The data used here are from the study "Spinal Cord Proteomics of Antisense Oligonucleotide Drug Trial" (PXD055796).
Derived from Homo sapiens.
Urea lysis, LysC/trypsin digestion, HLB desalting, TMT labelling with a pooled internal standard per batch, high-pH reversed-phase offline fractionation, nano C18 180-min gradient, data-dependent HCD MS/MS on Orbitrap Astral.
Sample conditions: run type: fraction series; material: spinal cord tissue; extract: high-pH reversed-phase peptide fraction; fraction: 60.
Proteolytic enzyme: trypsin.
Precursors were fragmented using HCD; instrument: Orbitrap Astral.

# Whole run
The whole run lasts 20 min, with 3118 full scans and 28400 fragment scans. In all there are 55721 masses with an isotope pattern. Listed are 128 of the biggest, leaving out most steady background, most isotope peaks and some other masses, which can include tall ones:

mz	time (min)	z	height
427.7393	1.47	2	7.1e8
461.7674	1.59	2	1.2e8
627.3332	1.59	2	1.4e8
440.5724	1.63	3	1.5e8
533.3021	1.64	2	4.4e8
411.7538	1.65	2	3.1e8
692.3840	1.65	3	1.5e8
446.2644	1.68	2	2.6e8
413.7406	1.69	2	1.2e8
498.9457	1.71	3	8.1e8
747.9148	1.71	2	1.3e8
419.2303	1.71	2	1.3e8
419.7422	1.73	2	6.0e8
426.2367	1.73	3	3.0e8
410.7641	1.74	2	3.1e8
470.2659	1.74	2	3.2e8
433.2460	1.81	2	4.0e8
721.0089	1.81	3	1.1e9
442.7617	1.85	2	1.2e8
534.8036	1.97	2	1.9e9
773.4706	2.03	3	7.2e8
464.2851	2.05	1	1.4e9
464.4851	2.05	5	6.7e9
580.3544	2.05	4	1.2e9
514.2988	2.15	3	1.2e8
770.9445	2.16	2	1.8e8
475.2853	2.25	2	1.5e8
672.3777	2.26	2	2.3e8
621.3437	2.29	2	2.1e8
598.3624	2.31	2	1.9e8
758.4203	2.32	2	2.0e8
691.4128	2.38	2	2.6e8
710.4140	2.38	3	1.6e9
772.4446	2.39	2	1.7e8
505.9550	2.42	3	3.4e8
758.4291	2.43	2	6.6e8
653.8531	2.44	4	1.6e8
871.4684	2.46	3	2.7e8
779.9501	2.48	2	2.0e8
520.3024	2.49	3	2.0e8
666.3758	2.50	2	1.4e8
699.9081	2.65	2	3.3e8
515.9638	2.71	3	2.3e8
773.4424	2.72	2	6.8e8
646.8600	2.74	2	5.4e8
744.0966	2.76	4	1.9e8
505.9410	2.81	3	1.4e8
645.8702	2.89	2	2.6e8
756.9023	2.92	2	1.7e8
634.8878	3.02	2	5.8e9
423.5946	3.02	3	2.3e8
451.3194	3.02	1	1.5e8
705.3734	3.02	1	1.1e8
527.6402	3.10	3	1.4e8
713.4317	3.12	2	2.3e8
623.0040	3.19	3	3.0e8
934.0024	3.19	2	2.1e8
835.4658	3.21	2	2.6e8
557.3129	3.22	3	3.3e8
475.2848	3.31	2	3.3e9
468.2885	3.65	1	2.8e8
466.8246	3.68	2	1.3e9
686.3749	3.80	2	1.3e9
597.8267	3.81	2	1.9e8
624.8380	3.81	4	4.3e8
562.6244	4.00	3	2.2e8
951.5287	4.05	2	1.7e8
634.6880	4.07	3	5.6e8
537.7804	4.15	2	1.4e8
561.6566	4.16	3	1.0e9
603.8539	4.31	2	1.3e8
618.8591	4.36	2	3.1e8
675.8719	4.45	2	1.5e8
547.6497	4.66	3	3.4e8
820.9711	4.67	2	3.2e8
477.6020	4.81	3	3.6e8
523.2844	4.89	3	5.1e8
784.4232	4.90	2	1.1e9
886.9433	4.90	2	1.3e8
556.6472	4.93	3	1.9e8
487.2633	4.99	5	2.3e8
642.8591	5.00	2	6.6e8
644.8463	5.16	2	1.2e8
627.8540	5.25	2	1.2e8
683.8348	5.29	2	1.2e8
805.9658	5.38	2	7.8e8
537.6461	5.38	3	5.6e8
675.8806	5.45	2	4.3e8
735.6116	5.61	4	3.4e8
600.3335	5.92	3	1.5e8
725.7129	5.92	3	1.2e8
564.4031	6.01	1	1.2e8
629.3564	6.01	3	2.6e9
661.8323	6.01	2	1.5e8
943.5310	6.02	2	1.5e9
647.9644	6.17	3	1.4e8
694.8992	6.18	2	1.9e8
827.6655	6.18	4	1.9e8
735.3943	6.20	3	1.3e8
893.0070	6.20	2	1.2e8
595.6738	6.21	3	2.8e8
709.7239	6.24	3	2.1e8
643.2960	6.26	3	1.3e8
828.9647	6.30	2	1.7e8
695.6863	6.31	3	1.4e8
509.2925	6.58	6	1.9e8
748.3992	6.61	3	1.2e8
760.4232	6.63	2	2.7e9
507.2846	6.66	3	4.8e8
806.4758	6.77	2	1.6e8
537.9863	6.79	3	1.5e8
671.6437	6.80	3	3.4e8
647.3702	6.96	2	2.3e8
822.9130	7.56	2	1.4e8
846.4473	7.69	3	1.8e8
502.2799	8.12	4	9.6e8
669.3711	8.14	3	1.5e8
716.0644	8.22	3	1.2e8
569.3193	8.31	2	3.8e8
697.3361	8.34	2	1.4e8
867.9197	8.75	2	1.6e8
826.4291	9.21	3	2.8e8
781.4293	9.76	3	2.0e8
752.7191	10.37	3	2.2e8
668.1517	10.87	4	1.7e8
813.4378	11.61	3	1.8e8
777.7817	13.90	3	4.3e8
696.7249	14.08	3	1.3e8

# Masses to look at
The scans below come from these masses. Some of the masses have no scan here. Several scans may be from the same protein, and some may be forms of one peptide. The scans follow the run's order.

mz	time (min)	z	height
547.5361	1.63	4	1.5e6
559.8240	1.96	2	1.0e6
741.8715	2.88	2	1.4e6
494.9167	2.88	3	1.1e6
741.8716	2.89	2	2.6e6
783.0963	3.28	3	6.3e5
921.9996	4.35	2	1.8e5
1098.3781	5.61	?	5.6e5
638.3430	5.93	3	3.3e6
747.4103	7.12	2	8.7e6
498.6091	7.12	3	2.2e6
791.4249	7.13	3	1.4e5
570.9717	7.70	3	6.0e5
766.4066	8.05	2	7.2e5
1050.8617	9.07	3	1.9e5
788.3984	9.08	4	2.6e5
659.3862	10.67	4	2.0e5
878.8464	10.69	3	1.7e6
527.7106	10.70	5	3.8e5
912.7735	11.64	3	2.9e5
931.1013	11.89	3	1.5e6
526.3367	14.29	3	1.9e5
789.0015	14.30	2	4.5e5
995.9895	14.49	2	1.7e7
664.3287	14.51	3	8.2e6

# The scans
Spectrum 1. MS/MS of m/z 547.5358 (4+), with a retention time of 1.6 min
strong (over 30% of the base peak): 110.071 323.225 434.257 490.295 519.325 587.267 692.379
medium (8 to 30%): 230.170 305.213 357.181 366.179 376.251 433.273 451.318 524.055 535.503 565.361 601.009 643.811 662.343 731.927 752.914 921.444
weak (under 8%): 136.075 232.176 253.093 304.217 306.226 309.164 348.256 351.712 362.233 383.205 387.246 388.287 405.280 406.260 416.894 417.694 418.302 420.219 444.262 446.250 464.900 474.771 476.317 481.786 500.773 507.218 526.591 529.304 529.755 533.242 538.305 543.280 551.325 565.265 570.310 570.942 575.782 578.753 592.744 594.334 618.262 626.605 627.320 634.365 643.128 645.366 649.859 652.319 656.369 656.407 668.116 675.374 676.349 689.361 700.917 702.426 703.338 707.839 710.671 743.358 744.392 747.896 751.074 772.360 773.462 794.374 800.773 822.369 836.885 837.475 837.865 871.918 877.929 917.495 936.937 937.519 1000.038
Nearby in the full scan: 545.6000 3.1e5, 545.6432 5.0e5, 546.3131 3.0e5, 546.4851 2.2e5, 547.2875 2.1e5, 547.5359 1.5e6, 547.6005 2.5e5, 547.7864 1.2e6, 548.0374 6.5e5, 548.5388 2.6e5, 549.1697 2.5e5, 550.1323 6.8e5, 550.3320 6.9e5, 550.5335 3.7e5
Peak assignments:
Imm-H	110.07
b7^2+	587.27
cleaved tag	305.21
b3	662.34
y2	565.36
y1	451.32
b5	921.44
b1	433.27
b8^2+	643.81
int(HDL)	366.18
y4	773.46
y3^2+	351.71
a4	794.37
a1	405.28
parent-NH3^4+	543.28
b6^2+	529.76
b4	822.37
b9^2+	707.84
y3	702.43
b10^2+	743.36
b7-NH3^2+	578.75
y12^2+	877.93
Leading candidate: [TMTpro]-QDNC[Carbamidomethyl]VHDLQAHNK[TMTpro] (confidence 99%)
From: F-box-like/WD repeat-containing protein TBL1XR1 (TBL1XR1, Q9BZK7)

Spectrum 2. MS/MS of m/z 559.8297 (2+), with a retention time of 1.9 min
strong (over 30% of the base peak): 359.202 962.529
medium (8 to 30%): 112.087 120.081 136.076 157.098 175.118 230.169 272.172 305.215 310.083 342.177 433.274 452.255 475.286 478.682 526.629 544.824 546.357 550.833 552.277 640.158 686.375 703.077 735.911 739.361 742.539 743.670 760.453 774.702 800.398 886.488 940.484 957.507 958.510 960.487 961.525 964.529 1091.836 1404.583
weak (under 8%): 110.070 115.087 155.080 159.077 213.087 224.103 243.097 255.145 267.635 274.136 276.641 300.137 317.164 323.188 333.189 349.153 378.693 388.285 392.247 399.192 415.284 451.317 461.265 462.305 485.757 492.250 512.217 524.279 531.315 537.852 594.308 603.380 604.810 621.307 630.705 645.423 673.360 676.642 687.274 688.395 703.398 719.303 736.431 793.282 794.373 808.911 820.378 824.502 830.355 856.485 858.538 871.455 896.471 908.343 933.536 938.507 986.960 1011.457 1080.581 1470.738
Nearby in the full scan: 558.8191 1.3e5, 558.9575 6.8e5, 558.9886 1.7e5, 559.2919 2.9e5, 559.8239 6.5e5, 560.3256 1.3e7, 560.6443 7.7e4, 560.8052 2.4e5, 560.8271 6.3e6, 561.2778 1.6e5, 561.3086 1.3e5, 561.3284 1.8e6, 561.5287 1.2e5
Peak assignments:
y3	359.20
b1	433.27
b4	760.45
y1	175.12
cleaved tag	305.22
y6	686.38
b2	546.36
y2	272.17
y3-NH3	342.18
Imm-R-NH3	112.09
y2-NH3	255.15
b3	645.42
Leading candidate: [TMTpro]-QIVDSPR (confidence 98%)
From: Membrane-associated guanylate kinase, WW and PDZ domain-containing protein 1 (MAGI1, Q96QZ7)

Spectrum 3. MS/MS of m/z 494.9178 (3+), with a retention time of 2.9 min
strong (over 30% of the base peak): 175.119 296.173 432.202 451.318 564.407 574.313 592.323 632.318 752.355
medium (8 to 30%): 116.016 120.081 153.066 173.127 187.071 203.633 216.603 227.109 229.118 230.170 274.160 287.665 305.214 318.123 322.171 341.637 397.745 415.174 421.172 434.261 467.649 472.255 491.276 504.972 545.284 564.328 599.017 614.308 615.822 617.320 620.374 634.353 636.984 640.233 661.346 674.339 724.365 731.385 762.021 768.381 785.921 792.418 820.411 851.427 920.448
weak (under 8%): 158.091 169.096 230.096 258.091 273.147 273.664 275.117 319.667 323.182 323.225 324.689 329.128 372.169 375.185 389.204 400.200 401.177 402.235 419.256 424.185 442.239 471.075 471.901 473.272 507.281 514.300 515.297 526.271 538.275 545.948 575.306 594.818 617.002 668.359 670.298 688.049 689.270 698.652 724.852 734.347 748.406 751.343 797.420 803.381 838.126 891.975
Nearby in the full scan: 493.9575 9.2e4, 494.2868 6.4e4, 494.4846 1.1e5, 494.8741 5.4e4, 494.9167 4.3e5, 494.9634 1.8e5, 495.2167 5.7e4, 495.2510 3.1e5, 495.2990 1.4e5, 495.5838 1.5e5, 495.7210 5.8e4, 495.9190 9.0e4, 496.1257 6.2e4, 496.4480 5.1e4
Peak assignments:
y3	432.20
y5	632.32
b4	752.36
b3	592.32
y1	175.12
b3-H2O	574.31
b2	491.28
b6-H2O	920.45
y3-NH3	415.17
y4	545.28
b1	434.26
y3^2+	216.60
cleaved tag	305.21
y5-H2O	614.31
y6	731.39
a4	724.37
a3	564.33
y2-NH3	318.12
b5	851.43
int(PC[Carbamidomethyl])	258.09
y1-NH3	158.09
b2-H2O	473.27
int(PC[Carbamidomethyl]-CO)	230.10
y4^2+	273.15
b4-H2O	734.35
Leading candidate: [TMTpro]-EGTC[Carbamidomethyl]VSIPC[Carbamidomethyl]R (confidence 99%)
From: Myelin-associated glycoprotein (MAG, P20916)

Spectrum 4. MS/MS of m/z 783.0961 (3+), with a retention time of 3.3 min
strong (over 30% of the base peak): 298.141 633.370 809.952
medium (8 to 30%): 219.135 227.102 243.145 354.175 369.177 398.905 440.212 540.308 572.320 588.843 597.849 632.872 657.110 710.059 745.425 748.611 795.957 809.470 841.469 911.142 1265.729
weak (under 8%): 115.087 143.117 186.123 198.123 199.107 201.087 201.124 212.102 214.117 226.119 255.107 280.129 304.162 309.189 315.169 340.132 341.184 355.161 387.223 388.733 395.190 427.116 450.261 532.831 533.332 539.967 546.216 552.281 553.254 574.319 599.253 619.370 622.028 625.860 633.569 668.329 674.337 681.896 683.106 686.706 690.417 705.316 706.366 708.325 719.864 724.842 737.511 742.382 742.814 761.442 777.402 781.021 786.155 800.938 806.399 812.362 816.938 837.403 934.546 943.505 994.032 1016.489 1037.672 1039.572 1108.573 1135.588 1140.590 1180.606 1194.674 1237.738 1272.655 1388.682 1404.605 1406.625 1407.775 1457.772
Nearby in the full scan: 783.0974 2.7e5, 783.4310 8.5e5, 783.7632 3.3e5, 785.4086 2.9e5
Peak assignments:
b6^2+	633.37
b9^2+	809.95
b5^2+	597.85
int(PQQ)	354.18
b6	1265.73
int(PEAA)	369.18
int(PEAAA)	440.21
y2	219.14
b5-H2O^2+	588.84
int(AAA)	214.12
b5	1194.67
b13^2+	994.03
b7^2+	681.90
int(QPE)	355.16
b9-H2O^2+	800.94
y2-H2O	201.12
b4^2+	533.33
b1	737.51
y12-H2O	1135.59
a6	1237.74
Leading candidate: [TMTpro]-K[TMTpro]AQEEAPQQPEAAAAVT (confidence 99%)
From: Band 4.1-like protein 1 (EPB41L1, Q9H4G0)

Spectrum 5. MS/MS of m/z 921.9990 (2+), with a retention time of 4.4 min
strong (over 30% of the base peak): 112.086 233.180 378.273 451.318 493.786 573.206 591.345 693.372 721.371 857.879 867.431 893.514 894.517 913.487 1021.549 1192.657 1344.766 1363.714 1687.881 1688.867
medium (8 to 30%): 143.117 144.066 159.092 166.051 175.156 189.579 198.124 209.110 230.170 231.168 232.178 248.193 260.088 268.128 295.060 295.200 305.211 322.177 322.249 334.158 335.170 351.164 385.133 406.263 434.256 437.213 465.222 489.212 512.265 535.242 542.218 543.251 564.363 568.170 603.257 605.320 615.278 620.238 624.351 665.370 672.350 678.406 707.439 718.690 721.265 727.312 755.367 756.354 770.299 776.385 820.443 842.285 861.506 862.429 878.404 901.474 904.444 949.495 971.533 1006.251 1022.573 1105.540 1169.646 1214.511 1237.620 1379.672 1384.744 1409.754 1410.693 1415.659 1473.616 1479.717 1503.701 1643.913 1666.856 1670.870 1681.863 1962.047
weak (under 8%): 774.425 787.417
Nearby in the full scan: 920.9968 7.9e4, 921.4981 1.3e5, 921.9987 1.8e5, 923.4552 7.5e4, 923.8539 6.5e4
Peak assignments: -
Leading candidate: no confident match

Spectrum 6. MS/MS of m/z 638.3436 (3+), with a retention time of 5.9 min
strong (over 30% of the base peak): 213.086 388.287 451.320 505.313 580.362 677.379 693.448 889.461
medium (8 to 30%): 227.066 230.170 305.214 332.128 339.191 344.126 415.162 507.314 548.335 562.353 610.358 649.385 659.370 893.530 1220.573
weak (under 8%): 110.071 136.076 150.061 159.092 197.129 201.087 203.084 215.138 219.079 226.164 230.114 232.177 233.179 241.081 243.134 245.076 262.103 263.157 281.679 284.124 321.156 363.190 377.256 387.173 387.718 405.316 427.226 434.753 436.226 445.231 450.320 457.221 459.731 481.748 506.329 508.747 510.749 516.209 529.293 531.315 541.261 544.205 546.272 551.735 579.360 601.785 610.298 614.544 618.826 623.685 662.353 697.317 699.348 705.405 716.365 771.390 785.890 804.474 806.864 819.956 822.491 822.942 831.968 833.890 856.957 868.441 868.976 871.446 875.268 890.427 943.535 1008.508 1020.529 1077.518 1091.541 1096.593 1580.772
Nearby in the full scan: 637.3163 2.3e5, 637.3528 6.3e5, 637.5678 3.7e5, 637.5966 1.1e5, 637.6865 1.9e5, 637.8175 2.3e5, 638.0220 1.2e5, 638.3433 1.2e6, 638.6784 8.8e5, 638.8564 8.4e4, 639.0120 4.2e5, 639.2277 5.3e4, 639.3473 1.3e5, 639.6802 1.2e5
Peak assignments:
b3	677.38
y2	580.36
y1	451.32
int(PD)	213.09
b5	889.46
y3	693.45
cleaved tag	305.21
int(PDM)	344.13
b8	1220.57
y2-H2O	562.35
b3^2+	339.19
b2-H2O	227.07
int(DK[TMTpro])	548.34
int(PDMA)	415.16
a3	649.39
y5	893.53
int(MAE)	332.13
b3-H2O	659.37
b7	1091.54
int(EI-CO)	215.14
b5-H2O^2+	436.23
y4	822.49
int(PDMAE)	544.21
y2-H2O^2+	281.68
y1^2+	226.16
int(EI)	243.13
b2	245.08
b7^2+	546.27
b5-H2O	871.45
b6^2+	510.75
int(MA)	203.08
b8-H2O^2+	601.79
b4^2+	387.72
y8^2+	618.83
int(AE)	201.09
b5^2+	445.23
y4-H2O	804.47
Leading candidate: [Acetyl]-SDK[TMTpro]PDMAEIEK[TMTpro] (confidence 99%)
From: Thymosin beta-4 (TMSB4X, P62328)

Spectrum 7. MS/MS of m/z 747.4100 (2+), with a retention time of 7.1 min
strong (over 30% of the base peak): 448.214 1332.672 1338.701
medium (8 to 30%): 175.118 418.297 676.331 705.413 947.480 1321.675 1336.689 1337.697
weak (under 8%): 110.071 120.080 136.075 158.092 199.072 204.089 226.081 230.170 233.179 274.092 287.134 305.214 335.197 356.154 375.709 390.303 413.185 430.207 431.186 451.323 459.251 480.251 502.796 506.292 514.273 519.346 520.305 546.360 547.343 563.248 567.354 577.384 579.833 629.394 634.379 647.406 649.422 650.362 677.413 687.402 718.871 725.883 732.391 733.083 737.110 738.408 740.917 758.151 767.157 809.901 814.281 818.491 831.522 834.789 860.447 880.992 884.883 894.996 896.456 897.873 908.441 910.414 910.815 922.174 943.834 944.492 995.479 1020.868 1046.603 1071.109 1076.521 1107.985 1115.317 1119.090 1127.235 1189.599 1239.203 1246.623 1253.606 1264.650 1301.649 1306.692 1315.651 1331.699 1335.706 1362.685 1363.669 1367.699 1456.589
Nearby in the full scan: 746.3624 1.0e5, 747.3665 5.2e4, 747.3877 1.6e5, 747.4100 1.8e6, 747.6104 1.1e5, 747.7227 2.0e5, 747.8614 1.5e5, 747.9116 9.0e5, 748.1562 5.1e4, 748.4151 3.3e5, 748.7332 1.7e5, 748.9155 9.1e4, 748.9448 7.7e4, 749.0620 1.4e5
Peak assignments:
y4	448.21
y1	175.12
b1	418.30
y9	947.48
b4	705.41
y6	676.33
b5	818.49
cleaved tag	305.21
y2-NH3	287.13
a1	390.30
b2	547.34
b3	634.38
y4-NH3	431.19
parent-H2O^2+	738.41
b7	1046.60
a4	677.41
y4-H2O	430.21
y10	1076.52
a2	519.35
b4-H2O	687.40
y8	860.45
y1-NH3	158.09
y5	563.25
Leading candidate: [TMTpro]-IESALLDGSER (confidence 99%)
From: Nidogen-2 (NID2, Q14112)

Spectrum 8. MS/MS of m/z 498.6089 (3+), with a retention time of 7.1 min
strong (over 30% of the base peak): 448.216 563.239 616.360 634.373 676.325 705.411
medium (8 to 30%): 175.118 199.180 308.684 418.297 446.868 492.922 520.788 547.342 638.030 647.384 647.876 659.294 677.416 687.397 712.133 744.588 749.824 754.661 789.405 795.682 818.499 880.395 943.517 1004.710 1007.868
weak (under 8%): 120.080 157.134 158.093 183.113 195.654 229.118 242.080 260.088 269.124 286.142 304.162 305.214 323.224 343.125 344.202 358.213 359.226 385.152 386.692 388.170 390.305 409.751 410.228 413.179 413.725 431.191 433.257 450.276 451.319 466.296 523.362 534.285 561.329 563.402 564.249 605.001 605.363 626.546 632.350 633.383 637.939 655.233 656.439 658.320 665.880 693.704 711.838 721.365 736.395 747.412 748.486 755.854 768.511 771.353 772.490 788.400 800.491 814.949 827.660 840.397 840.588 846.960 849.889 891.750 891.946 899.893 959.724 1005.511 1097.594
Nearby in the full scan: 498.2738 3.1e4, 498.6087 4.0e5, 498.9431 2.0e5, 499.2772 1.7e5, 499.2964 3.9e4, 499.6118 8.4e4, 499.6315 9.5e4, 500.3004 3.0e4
The same neutral mass as scan 7, at another charge and at about the same time. Shared peaks include that scan's b2, b3, b4, b5, y1, y4, y5 and y6.
Peak assignments:
y5	563.24
y4	448.22
b4	705.41
y6	676.33
b3	634.37
b3-H2O	616.36
b4-H2O	687.40
b5	818.50
y1	175.12
b2	547.34
y6-NH3	659.29
y7	789.41
b1	418.30
a4	677.42
y6-H2O	658.32
a1	390.31
y2	304.16
y1-NH3	158.09
int(LDG)	286.14
int(DGS)	260.09
cleaved tag	305.21
parent^2+	747.41
y7-NH3^2+	386.69
int(LD)	229.12
b5-H2O	800.49
y4-NH3	431.19
Leading candidate: [TMTpro]-IESALLDGSER (confidence 99%)
From: Nidogen-2 (NID2, Q14112)

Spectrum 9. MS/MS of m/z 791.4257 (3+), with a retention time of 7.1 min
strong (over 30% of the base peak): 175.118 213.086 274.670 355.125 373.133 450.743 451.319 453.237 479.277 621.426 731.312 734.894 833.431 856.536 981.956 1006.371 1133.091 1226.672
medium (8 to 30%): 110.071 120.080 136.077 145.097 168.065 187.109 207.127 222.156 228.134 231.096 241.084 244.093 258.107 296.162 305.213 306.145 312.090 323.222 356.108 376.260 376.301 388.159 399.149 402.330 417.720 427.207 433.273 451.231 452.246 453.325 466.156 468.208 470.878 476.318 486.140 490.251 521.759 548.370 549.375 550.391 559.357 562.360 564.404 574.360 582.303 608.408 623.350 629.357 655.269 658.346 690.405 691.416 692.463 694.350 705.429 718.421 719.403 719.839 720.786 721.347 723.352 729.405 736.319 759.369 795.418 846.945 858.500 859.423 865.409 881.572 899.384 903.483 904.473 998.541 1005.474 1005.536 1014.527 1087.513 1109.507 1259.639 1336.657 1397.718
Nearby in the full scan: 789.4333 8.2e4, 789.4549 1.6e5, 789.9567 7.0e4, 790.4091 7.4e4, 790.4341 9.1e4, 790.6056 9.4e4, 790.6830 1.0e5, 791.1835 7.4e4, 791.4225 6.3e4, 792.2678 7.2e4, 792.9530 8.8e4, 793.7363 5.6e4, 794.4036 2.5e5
Peak assignments:
y1	451.32
b6	833.43
y3	621.43
b2	479.28
y10^2+	734.89
b7	904.47
Imm-Y	136.08
y2	550.39
b4-H2O	629.36
cleaved tag	305.21
b8-H2O	1014.53
y4	692.46
Leading candidate: [TMTpro]-SSPAADAQEENLYAAVK[TMTpro] (confidence 90%)
From: Leukocyte immunoglobulin-like receptor subfamily B member 1 (LILRB1, Q8NHL6) (or a close relative)

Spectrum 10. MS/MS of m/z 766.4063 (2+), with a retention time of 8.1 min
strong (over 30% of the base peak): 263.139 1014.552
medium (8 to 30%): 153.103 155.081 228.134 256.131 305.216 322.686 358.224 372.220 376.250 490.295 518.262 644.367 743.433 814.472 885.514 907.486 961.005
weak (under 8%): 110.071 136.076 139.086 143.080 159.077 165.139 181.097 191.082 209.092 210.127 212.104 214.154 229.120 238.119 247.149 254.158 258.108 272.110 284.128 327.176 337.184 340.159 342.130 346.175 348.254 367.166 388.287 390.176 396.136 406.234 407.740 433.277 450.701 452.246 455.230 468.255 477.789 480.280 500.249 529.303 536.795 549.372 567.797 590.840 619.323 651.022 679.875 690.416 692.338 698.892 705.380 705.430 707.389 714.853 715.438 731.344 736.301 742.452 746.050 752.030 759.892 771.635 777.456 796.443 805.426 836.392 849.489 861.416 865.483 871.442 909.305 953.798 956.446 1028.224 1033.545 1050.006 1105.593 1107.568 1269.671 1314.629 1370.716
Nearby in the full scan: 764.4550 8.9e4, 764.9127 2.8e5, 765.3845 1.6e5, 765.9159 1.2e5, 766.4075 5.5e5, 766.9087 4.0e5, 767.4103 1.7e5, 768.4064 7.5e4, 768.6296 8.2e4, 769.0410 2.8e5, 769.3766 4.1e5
Peak assignments:
y2	263.14
b9	1014.55
b6	743.43
b7	814.47
b1	376.25
b5	644.37
int(GP)	155.08
y5	518.26
int(GVA)	228.13
b8	885.51
b3	490.30
cleaved tag	305.22
int(GT)	159.08
b12	1269.67
a6	715.44
a1	348.25
y3-H2O	346.18
b2	433.28
int(GGP)	212.10
int(AA)	143.08
y5-H2O	500.25
Leading candidate: [TMTpro]-AGGPGVAAEPGTPF (confidence 99%)
From: Dystrophia myotonica WD repeat-containing protein (DMWD, Q09019)

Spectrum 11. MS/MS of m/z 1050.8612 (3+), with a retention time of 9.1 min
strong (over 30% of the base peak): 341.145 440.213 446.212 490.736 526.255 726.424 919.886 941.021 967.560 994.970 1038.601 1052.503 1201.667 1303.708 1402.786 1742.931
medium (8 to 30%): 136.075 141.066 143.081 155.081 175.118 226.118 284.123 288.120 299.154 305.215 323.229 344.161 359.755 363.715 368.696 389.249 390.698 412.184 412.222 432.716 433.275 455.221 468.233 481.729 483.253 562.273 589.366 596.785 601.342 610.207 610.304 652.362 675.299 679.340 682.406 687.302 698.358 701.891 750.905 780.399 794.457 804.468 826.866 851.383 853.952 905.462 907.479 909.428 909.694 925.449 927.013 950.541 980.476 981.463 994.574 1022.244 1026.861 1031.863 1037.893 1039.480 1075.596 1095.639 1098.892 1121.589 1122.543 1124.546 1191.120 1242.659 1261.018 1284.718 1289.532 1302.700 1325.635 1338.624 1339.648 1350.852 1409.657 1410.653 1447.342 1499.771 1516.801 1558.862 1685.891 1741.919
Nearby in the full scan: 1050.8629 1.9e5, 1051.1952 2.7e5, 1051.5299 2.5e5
Peak assignments:
int(PQD)	341.15
y9	1038.60
y8	967.56
y6	726.42
int(PQDV)	440.21
y10	1201.67
b1	433.28
b10	1338.62
b11 13C	1410.65
b4	780.40
b5	909.43
b11	1409.66
y3	389.25
int(APQD)	412.18
b6	980.48
y10^2+	601.34
y13	1516.80
Imm-Y	136.08
y1	175.12
b8	1122.54
y13-NH3	1499.77
y15	1741.92
int(ASE)	288.12
y11-H2O	1284.72
y6^2+	363.72
cleaved tag	305.22
y21^2+	1121.59
y8-NH3	950.54
b3	679.34
y5	589.37
y11	1302.70
Leading candidate: [TMTpro]-QMDTEAAASEAPQDVTYAQLHSLTLR (confidence 99%)
From: Leukocyte immunoglobulin-like receptor subfamily B member 1 (LILRB1, Q8NHL6)

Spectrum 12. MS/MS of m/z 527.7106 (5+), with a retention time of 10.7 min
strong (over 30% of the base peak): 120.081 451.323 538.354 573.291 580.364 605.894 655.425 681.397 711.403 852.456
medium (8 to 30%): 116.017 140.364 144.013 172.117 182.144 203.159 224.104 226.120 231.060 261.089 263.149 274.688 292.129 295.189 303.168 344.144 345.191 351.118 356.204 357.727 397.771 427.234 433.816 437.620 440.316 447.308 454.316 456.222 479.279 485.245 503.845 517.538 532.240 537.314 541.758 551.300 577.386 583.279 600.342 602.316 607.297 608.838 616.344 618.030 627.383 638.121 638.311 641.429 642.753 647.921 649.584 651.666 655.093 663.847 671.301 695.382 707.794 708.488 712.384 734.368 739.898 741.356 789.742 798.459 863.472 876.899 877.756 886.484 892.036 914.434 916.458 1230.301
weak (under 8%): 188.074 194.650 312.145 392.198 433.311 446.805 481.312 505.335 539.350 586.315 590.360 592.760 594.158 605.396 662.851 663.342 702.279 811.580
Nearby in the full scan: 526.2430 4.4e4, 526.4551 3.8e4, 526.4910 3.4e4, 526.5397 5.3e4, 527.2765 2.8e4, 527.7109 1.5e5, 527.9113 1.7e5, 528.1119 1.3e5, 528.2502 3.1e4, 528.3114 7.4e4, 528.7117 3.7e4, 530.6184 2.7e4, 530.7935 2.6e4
Peak assignments:
b6^2+	605.89
y1	451.32
b7^2+	655.43
y5	852.46
Imm-F	120.08
y2	538.35
b3^2+	447.31
int(PGA)	226.12
b5^2+	577.39
b12^2+	892.04
b2^2+	397.77
b4^2+	503.85
y1-H2O	433.31
y8^2+	586.32
y10^2+	663.34
Leading candidate: [TMTpro]-K[TMTpro]GVLFGVPGAFTPGC[Carbamidomethyl]SK[TMTpro] (confidence 99%)
From: Peroxiredoxin-5, mitochondrial (PRDX5, P30044)

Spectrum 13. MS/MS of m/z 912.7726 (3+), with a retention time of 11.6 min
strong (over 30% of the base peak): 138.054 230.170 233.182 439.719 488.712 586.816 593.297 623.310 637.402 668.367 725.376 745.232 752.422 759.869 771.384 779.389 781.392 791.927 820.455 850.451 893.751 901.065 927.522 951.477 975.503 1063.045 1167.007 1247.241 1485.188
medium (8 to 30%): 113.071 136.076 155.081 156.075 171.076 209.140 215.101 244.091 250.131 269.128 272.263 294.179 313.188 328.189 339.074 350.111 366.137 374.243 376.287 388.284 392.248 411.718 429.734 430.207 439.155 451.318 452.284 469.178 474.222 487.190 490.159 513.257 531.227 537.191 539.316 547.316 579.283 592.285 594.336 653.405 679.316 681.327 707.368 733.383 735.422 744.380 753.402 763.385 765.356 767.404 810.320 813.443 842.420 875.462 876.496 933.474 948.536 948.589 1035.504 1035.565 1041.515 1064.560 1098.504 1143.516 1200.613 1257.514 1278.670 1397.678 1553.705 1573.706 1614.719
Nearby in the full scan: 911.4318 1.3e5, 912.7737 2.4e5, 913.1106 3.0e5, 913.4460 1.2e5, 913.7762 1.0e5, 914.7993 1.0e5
Peak assignments:
y2	637.40
b4	725.38
y3	752.42
b6	951.48
b3	668.37
b2	539.32
b9	1278.67
b7	1064.56
y1	451.32
b6-H2O	933.47
y10	1573.71
int(IVD)	328.19
b11	1553.71
y5-H2O	948.54
b1	392.25
b4-H2O	707.37
int(VDC[Carbamidomethyl]D)	490.16
Leading candidate: [TMTpro]-SFEGPEIVDC[Carbamidomethyl]DGC[Carbamidomethyl]TIDWK[TMTpro] (confidence 99%)
From: Nucleosome assembly protein 1-like 4 (NAP1L4, Q99733)

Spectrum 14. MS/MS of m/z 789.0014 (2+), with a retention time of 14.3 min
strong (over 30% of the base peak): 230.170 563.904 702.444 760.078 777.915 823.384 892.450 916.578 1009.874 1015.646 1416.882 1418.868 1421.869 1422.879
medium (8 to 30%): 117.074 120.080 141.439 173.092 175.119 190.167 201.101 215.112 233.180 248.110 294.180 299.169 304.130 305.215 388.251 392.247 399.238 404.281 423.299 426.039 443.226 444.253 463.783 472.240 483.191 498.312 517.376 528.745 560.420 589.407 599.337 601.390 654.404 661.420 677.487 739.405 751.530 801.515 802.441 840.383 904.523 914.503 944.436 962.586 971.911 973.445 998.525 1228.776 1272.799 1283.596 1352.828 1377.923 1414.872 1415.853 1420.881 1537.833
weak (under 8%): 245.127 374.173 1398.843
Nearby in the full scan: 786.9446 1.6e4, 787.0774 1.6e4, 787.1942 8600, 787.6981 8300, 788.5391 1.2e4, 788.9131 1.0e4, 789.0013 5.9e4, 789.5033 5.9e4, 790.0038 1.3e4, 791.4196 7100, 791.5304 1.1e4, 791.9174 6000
Peak assignments:
y9	1015.65
y8	916.58
y6	702.44
b7	962.59
cleaved tag	305.22
b4	661.42
b1	392.25
y1	175.12
Leading candidate: [TMTpro]-SGLVLTSILTLR (confidence 90%)
From: Myelin-associated glycoprotein (MAG, P20916)

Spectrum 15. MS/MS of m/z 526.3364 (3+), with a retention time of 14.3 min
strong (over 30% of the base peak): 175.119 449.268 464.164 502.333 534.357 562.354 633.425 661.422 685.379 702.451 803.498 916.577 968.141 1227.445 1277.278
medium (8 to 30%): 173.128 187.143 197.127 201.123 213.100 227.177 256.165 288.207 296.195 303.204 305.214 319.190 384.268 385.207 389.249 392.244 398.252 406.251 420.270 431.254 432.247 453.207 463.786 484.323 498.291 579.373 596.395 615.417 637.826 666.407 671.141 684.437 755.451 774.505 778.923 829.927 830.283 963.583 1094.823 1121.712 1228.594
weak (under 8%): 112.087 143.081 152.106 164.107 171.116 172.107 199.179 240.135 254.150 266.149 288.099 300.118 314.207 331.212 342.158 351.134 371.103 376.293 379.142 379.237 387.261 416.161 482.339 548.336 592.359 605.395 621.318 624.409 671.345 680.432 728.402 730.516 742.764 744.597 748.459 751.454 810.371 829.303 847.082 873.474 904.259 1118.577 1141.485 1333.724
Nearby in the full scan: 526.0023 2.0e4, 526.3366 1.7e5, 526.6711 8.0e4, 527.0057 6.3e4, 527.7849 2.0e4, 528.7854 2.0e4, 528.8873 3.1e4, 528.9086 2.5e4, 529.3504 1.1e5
The same neutral mass as scan 14, at another charge and at about the same time. Recurring here: that scan's b1, b4, y1, y6 and y8.
Peak assignments:
b4	661.42
b3	562.35
y7	803.50
a3	534.36
y4	502.33
y1	175.12
b2	449.27
y8	916.58
a4	633.43
y6	702.45
b5	774.51
y3	389.25
int(VLT-H2O)	296.20
b1	392.24
y6-H2O	684.44
y5	615.42
int(SI)	201.12
y2	288.21
b2-H2O	431.25
cleaved tag	305.21
y4-H2O	484.32
int(IL)	227.18
int(SI-CO)	173.13
int(VLT)	314.21
int(IL-CO)	199.18
Imm-R-NH3	112.09
Leading candidate: [TMTpro]-SGLVLTSILTLR (confidence 99%)
From: Myelin-associated glycoprotein (MAG, P20916)

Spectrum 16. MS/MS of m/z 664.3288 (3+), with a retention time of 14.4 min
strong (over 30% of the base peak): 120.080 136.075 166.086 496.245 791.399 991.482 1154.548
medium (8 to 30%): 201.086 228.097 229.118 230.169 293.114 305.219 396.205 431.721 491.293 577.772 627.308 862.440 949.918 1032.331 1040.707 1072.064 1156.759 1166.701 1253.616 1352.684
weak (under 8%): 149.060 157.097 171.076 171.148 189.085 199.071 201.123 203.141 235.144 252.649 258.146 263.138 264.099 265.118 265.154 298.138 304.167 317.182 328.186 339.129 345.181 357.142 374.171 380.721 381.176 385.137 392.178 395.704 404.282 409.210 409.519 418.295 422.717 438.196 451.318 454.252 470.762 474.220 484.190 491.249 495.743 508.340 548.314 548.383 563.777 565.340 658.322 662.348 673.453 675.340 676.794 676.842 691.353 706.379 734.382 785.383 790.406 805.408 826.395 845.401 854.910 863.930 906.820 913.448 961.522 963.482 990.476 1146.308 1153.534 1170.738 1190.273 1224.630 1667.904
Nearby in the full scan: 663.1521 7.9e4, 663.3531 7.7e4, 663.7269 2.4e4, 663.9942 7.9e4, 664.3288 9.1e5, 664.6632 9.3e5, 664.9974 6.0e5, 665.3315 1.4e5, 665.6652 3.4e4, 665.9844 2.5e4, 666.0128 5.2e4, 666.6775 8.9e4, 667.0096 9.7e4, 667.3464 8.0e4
Peak assignments:
b7	991.48
Imm-Y	136.08
Imm-F	120.08
y1	166.09
b5	791.40
b8	1154.55
b6	862.44
b9	1253.62
int(AE)	201.09
int(EY)	293.11
int(VE)	229.12
b1	491.29
b10	1352.68
int(YV)	263.14
int(TGV)	258.15
b2	548.31
parent-H2O^3+	658.32
int(EYVV)	491.25
b4	734.38
a7	963.48
int(YV-CO)	235.14
y2	265.15
int(EY-CO)	265.12
int(VVE)	328.19
y3-H2O	304.17
int(ST)	189.09
int(GV)	157.10
int(VE-CO)	201.12
int(ST-H2O)	171.08
Leading candidate: [TMTpro]-WGDAGAEYVVESTGVF (confidence 99%)
From: Glyceraldehyde-3-phosphate dehydrogenase (GAPDH, P04406)

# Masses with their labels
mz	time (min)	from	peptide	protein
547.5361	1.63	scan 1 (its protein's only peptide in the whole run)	[TMTpro]-QDNC[Carbamidomethyl]VHDLQAHNK[TMTpro]	TBL1XR1 (rests on one peptide)
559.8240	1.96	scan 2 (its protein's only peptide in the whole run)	[TMTpro]-QIVDSPR	MAGI1 (rests on one peptide)
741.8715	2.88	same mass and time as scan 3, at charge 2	[TMTpro]-EGTC[Carbamidomethyl]VSIPC[Carbamidomethyl]R	MAG
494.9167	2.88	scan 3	[TMTpro]-EGTC[Carbamidomethyl]VSIPC[Carbamidomethyl]R	MAG
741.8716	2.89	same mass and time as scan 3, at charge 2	[TMTpro]-EGTC[Carbamidomethyl]VSIPC[Carbamidomethyl]R	MAG
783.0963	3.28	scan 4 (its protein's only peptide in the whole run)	[TMTpro]-K[TMTpro]AQEEAPQQPEAAAAVT	EPB41L1 (rests on one peptide)
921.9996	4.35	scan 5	unlabelled	-
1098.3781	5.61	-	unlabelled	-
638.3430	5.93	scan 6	[Acetyl]-SDK[TMTpro]PDMAEIEK[TMTpro]	TMSB4X
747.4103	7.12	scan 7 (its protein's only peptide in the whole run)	[TMTpro]-IESALLDGSER	NID2 (rests on one peptide)
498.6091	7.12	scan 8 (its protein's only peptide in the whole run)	[TMTpro]-IESALLDGSER	NID2 (rests on one peptide)
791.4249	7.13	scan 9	[TMTpro]-SSPAADAQEENLYAAVK[TMTpro]	LILRB1 (or a close relative)
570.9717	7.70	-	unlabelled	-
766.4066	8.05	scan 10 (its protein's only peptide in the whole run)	[TMTpro]-AGGPGVAAEPGTPF	DMWD (rests on one peptide)
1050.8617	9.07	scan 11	[TMTpro]-QMDTEAAASEAPQDVTYAQLHSLTLR	LILRB1
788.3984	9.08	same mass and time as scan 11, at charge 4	[TMTpro]-QMDTEAAASEAPQDVTYAQLHSLTLR	LILRB1
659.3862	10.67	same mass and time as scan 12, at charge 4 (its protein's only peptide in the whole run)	[TMTpro]-K[TMTpro]GVLFGVPGAFTPGC[Carbamidomethyl]SK[TMTpro]	PRDX5 (rests on one peptide)
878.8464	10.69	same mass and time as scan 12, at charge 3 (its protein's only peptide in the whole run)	[TMTpro]-K[TMTpro]GVLFGVPGAFTPGC[Carbamidomethyl]SK[TMTpro]	PRDX5 (rests on one peptide)
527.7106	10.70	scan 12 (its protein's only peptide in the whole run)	[TMTpro]-K[TMTpro]GVLFGVPGAFTPGC[Carbamidomethyl]SK[TMTpro]	PRDX5 (rests on one peptide)
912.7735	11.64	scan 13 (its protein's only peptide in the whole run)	[TMTpro]-SFEGPEIVDC[Carbamidomethyl]DGC[Carbamidomethyl]TIDWK[TMTpro]	NAP1L4 (rests on one peptide)
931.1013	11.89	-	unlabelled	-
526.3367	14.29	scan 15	[TMTpro]-SGLVLTSILTLR	MAG
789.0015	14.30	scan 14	[TMTpro]-SGLVLTSILTLR	MAG
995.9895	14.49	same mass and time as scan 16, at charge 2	[TMTpro]-WGDAGAEYVVESTGVF	GAPDH
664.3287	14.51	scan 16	[TMTpro]-WGDAGAEYVVESTGVF	GAPDH

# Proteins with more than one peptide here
- Scans 3, 14 and 15: 2 peptides of Myelin-associated glycoprotein (MAG, P20916). These scans cover residues 34-43 and 466-477 of its 626 residues.
- Scans 9 and 11: 2 peptides of Leukocyte immunoglobulin-like receptor subfamily B member 1 (LILRB1, Q8NHL6). These scans cover residues 521-537 and 598-623 of its 650 residues. 1 of the peptides could also come from a close relative.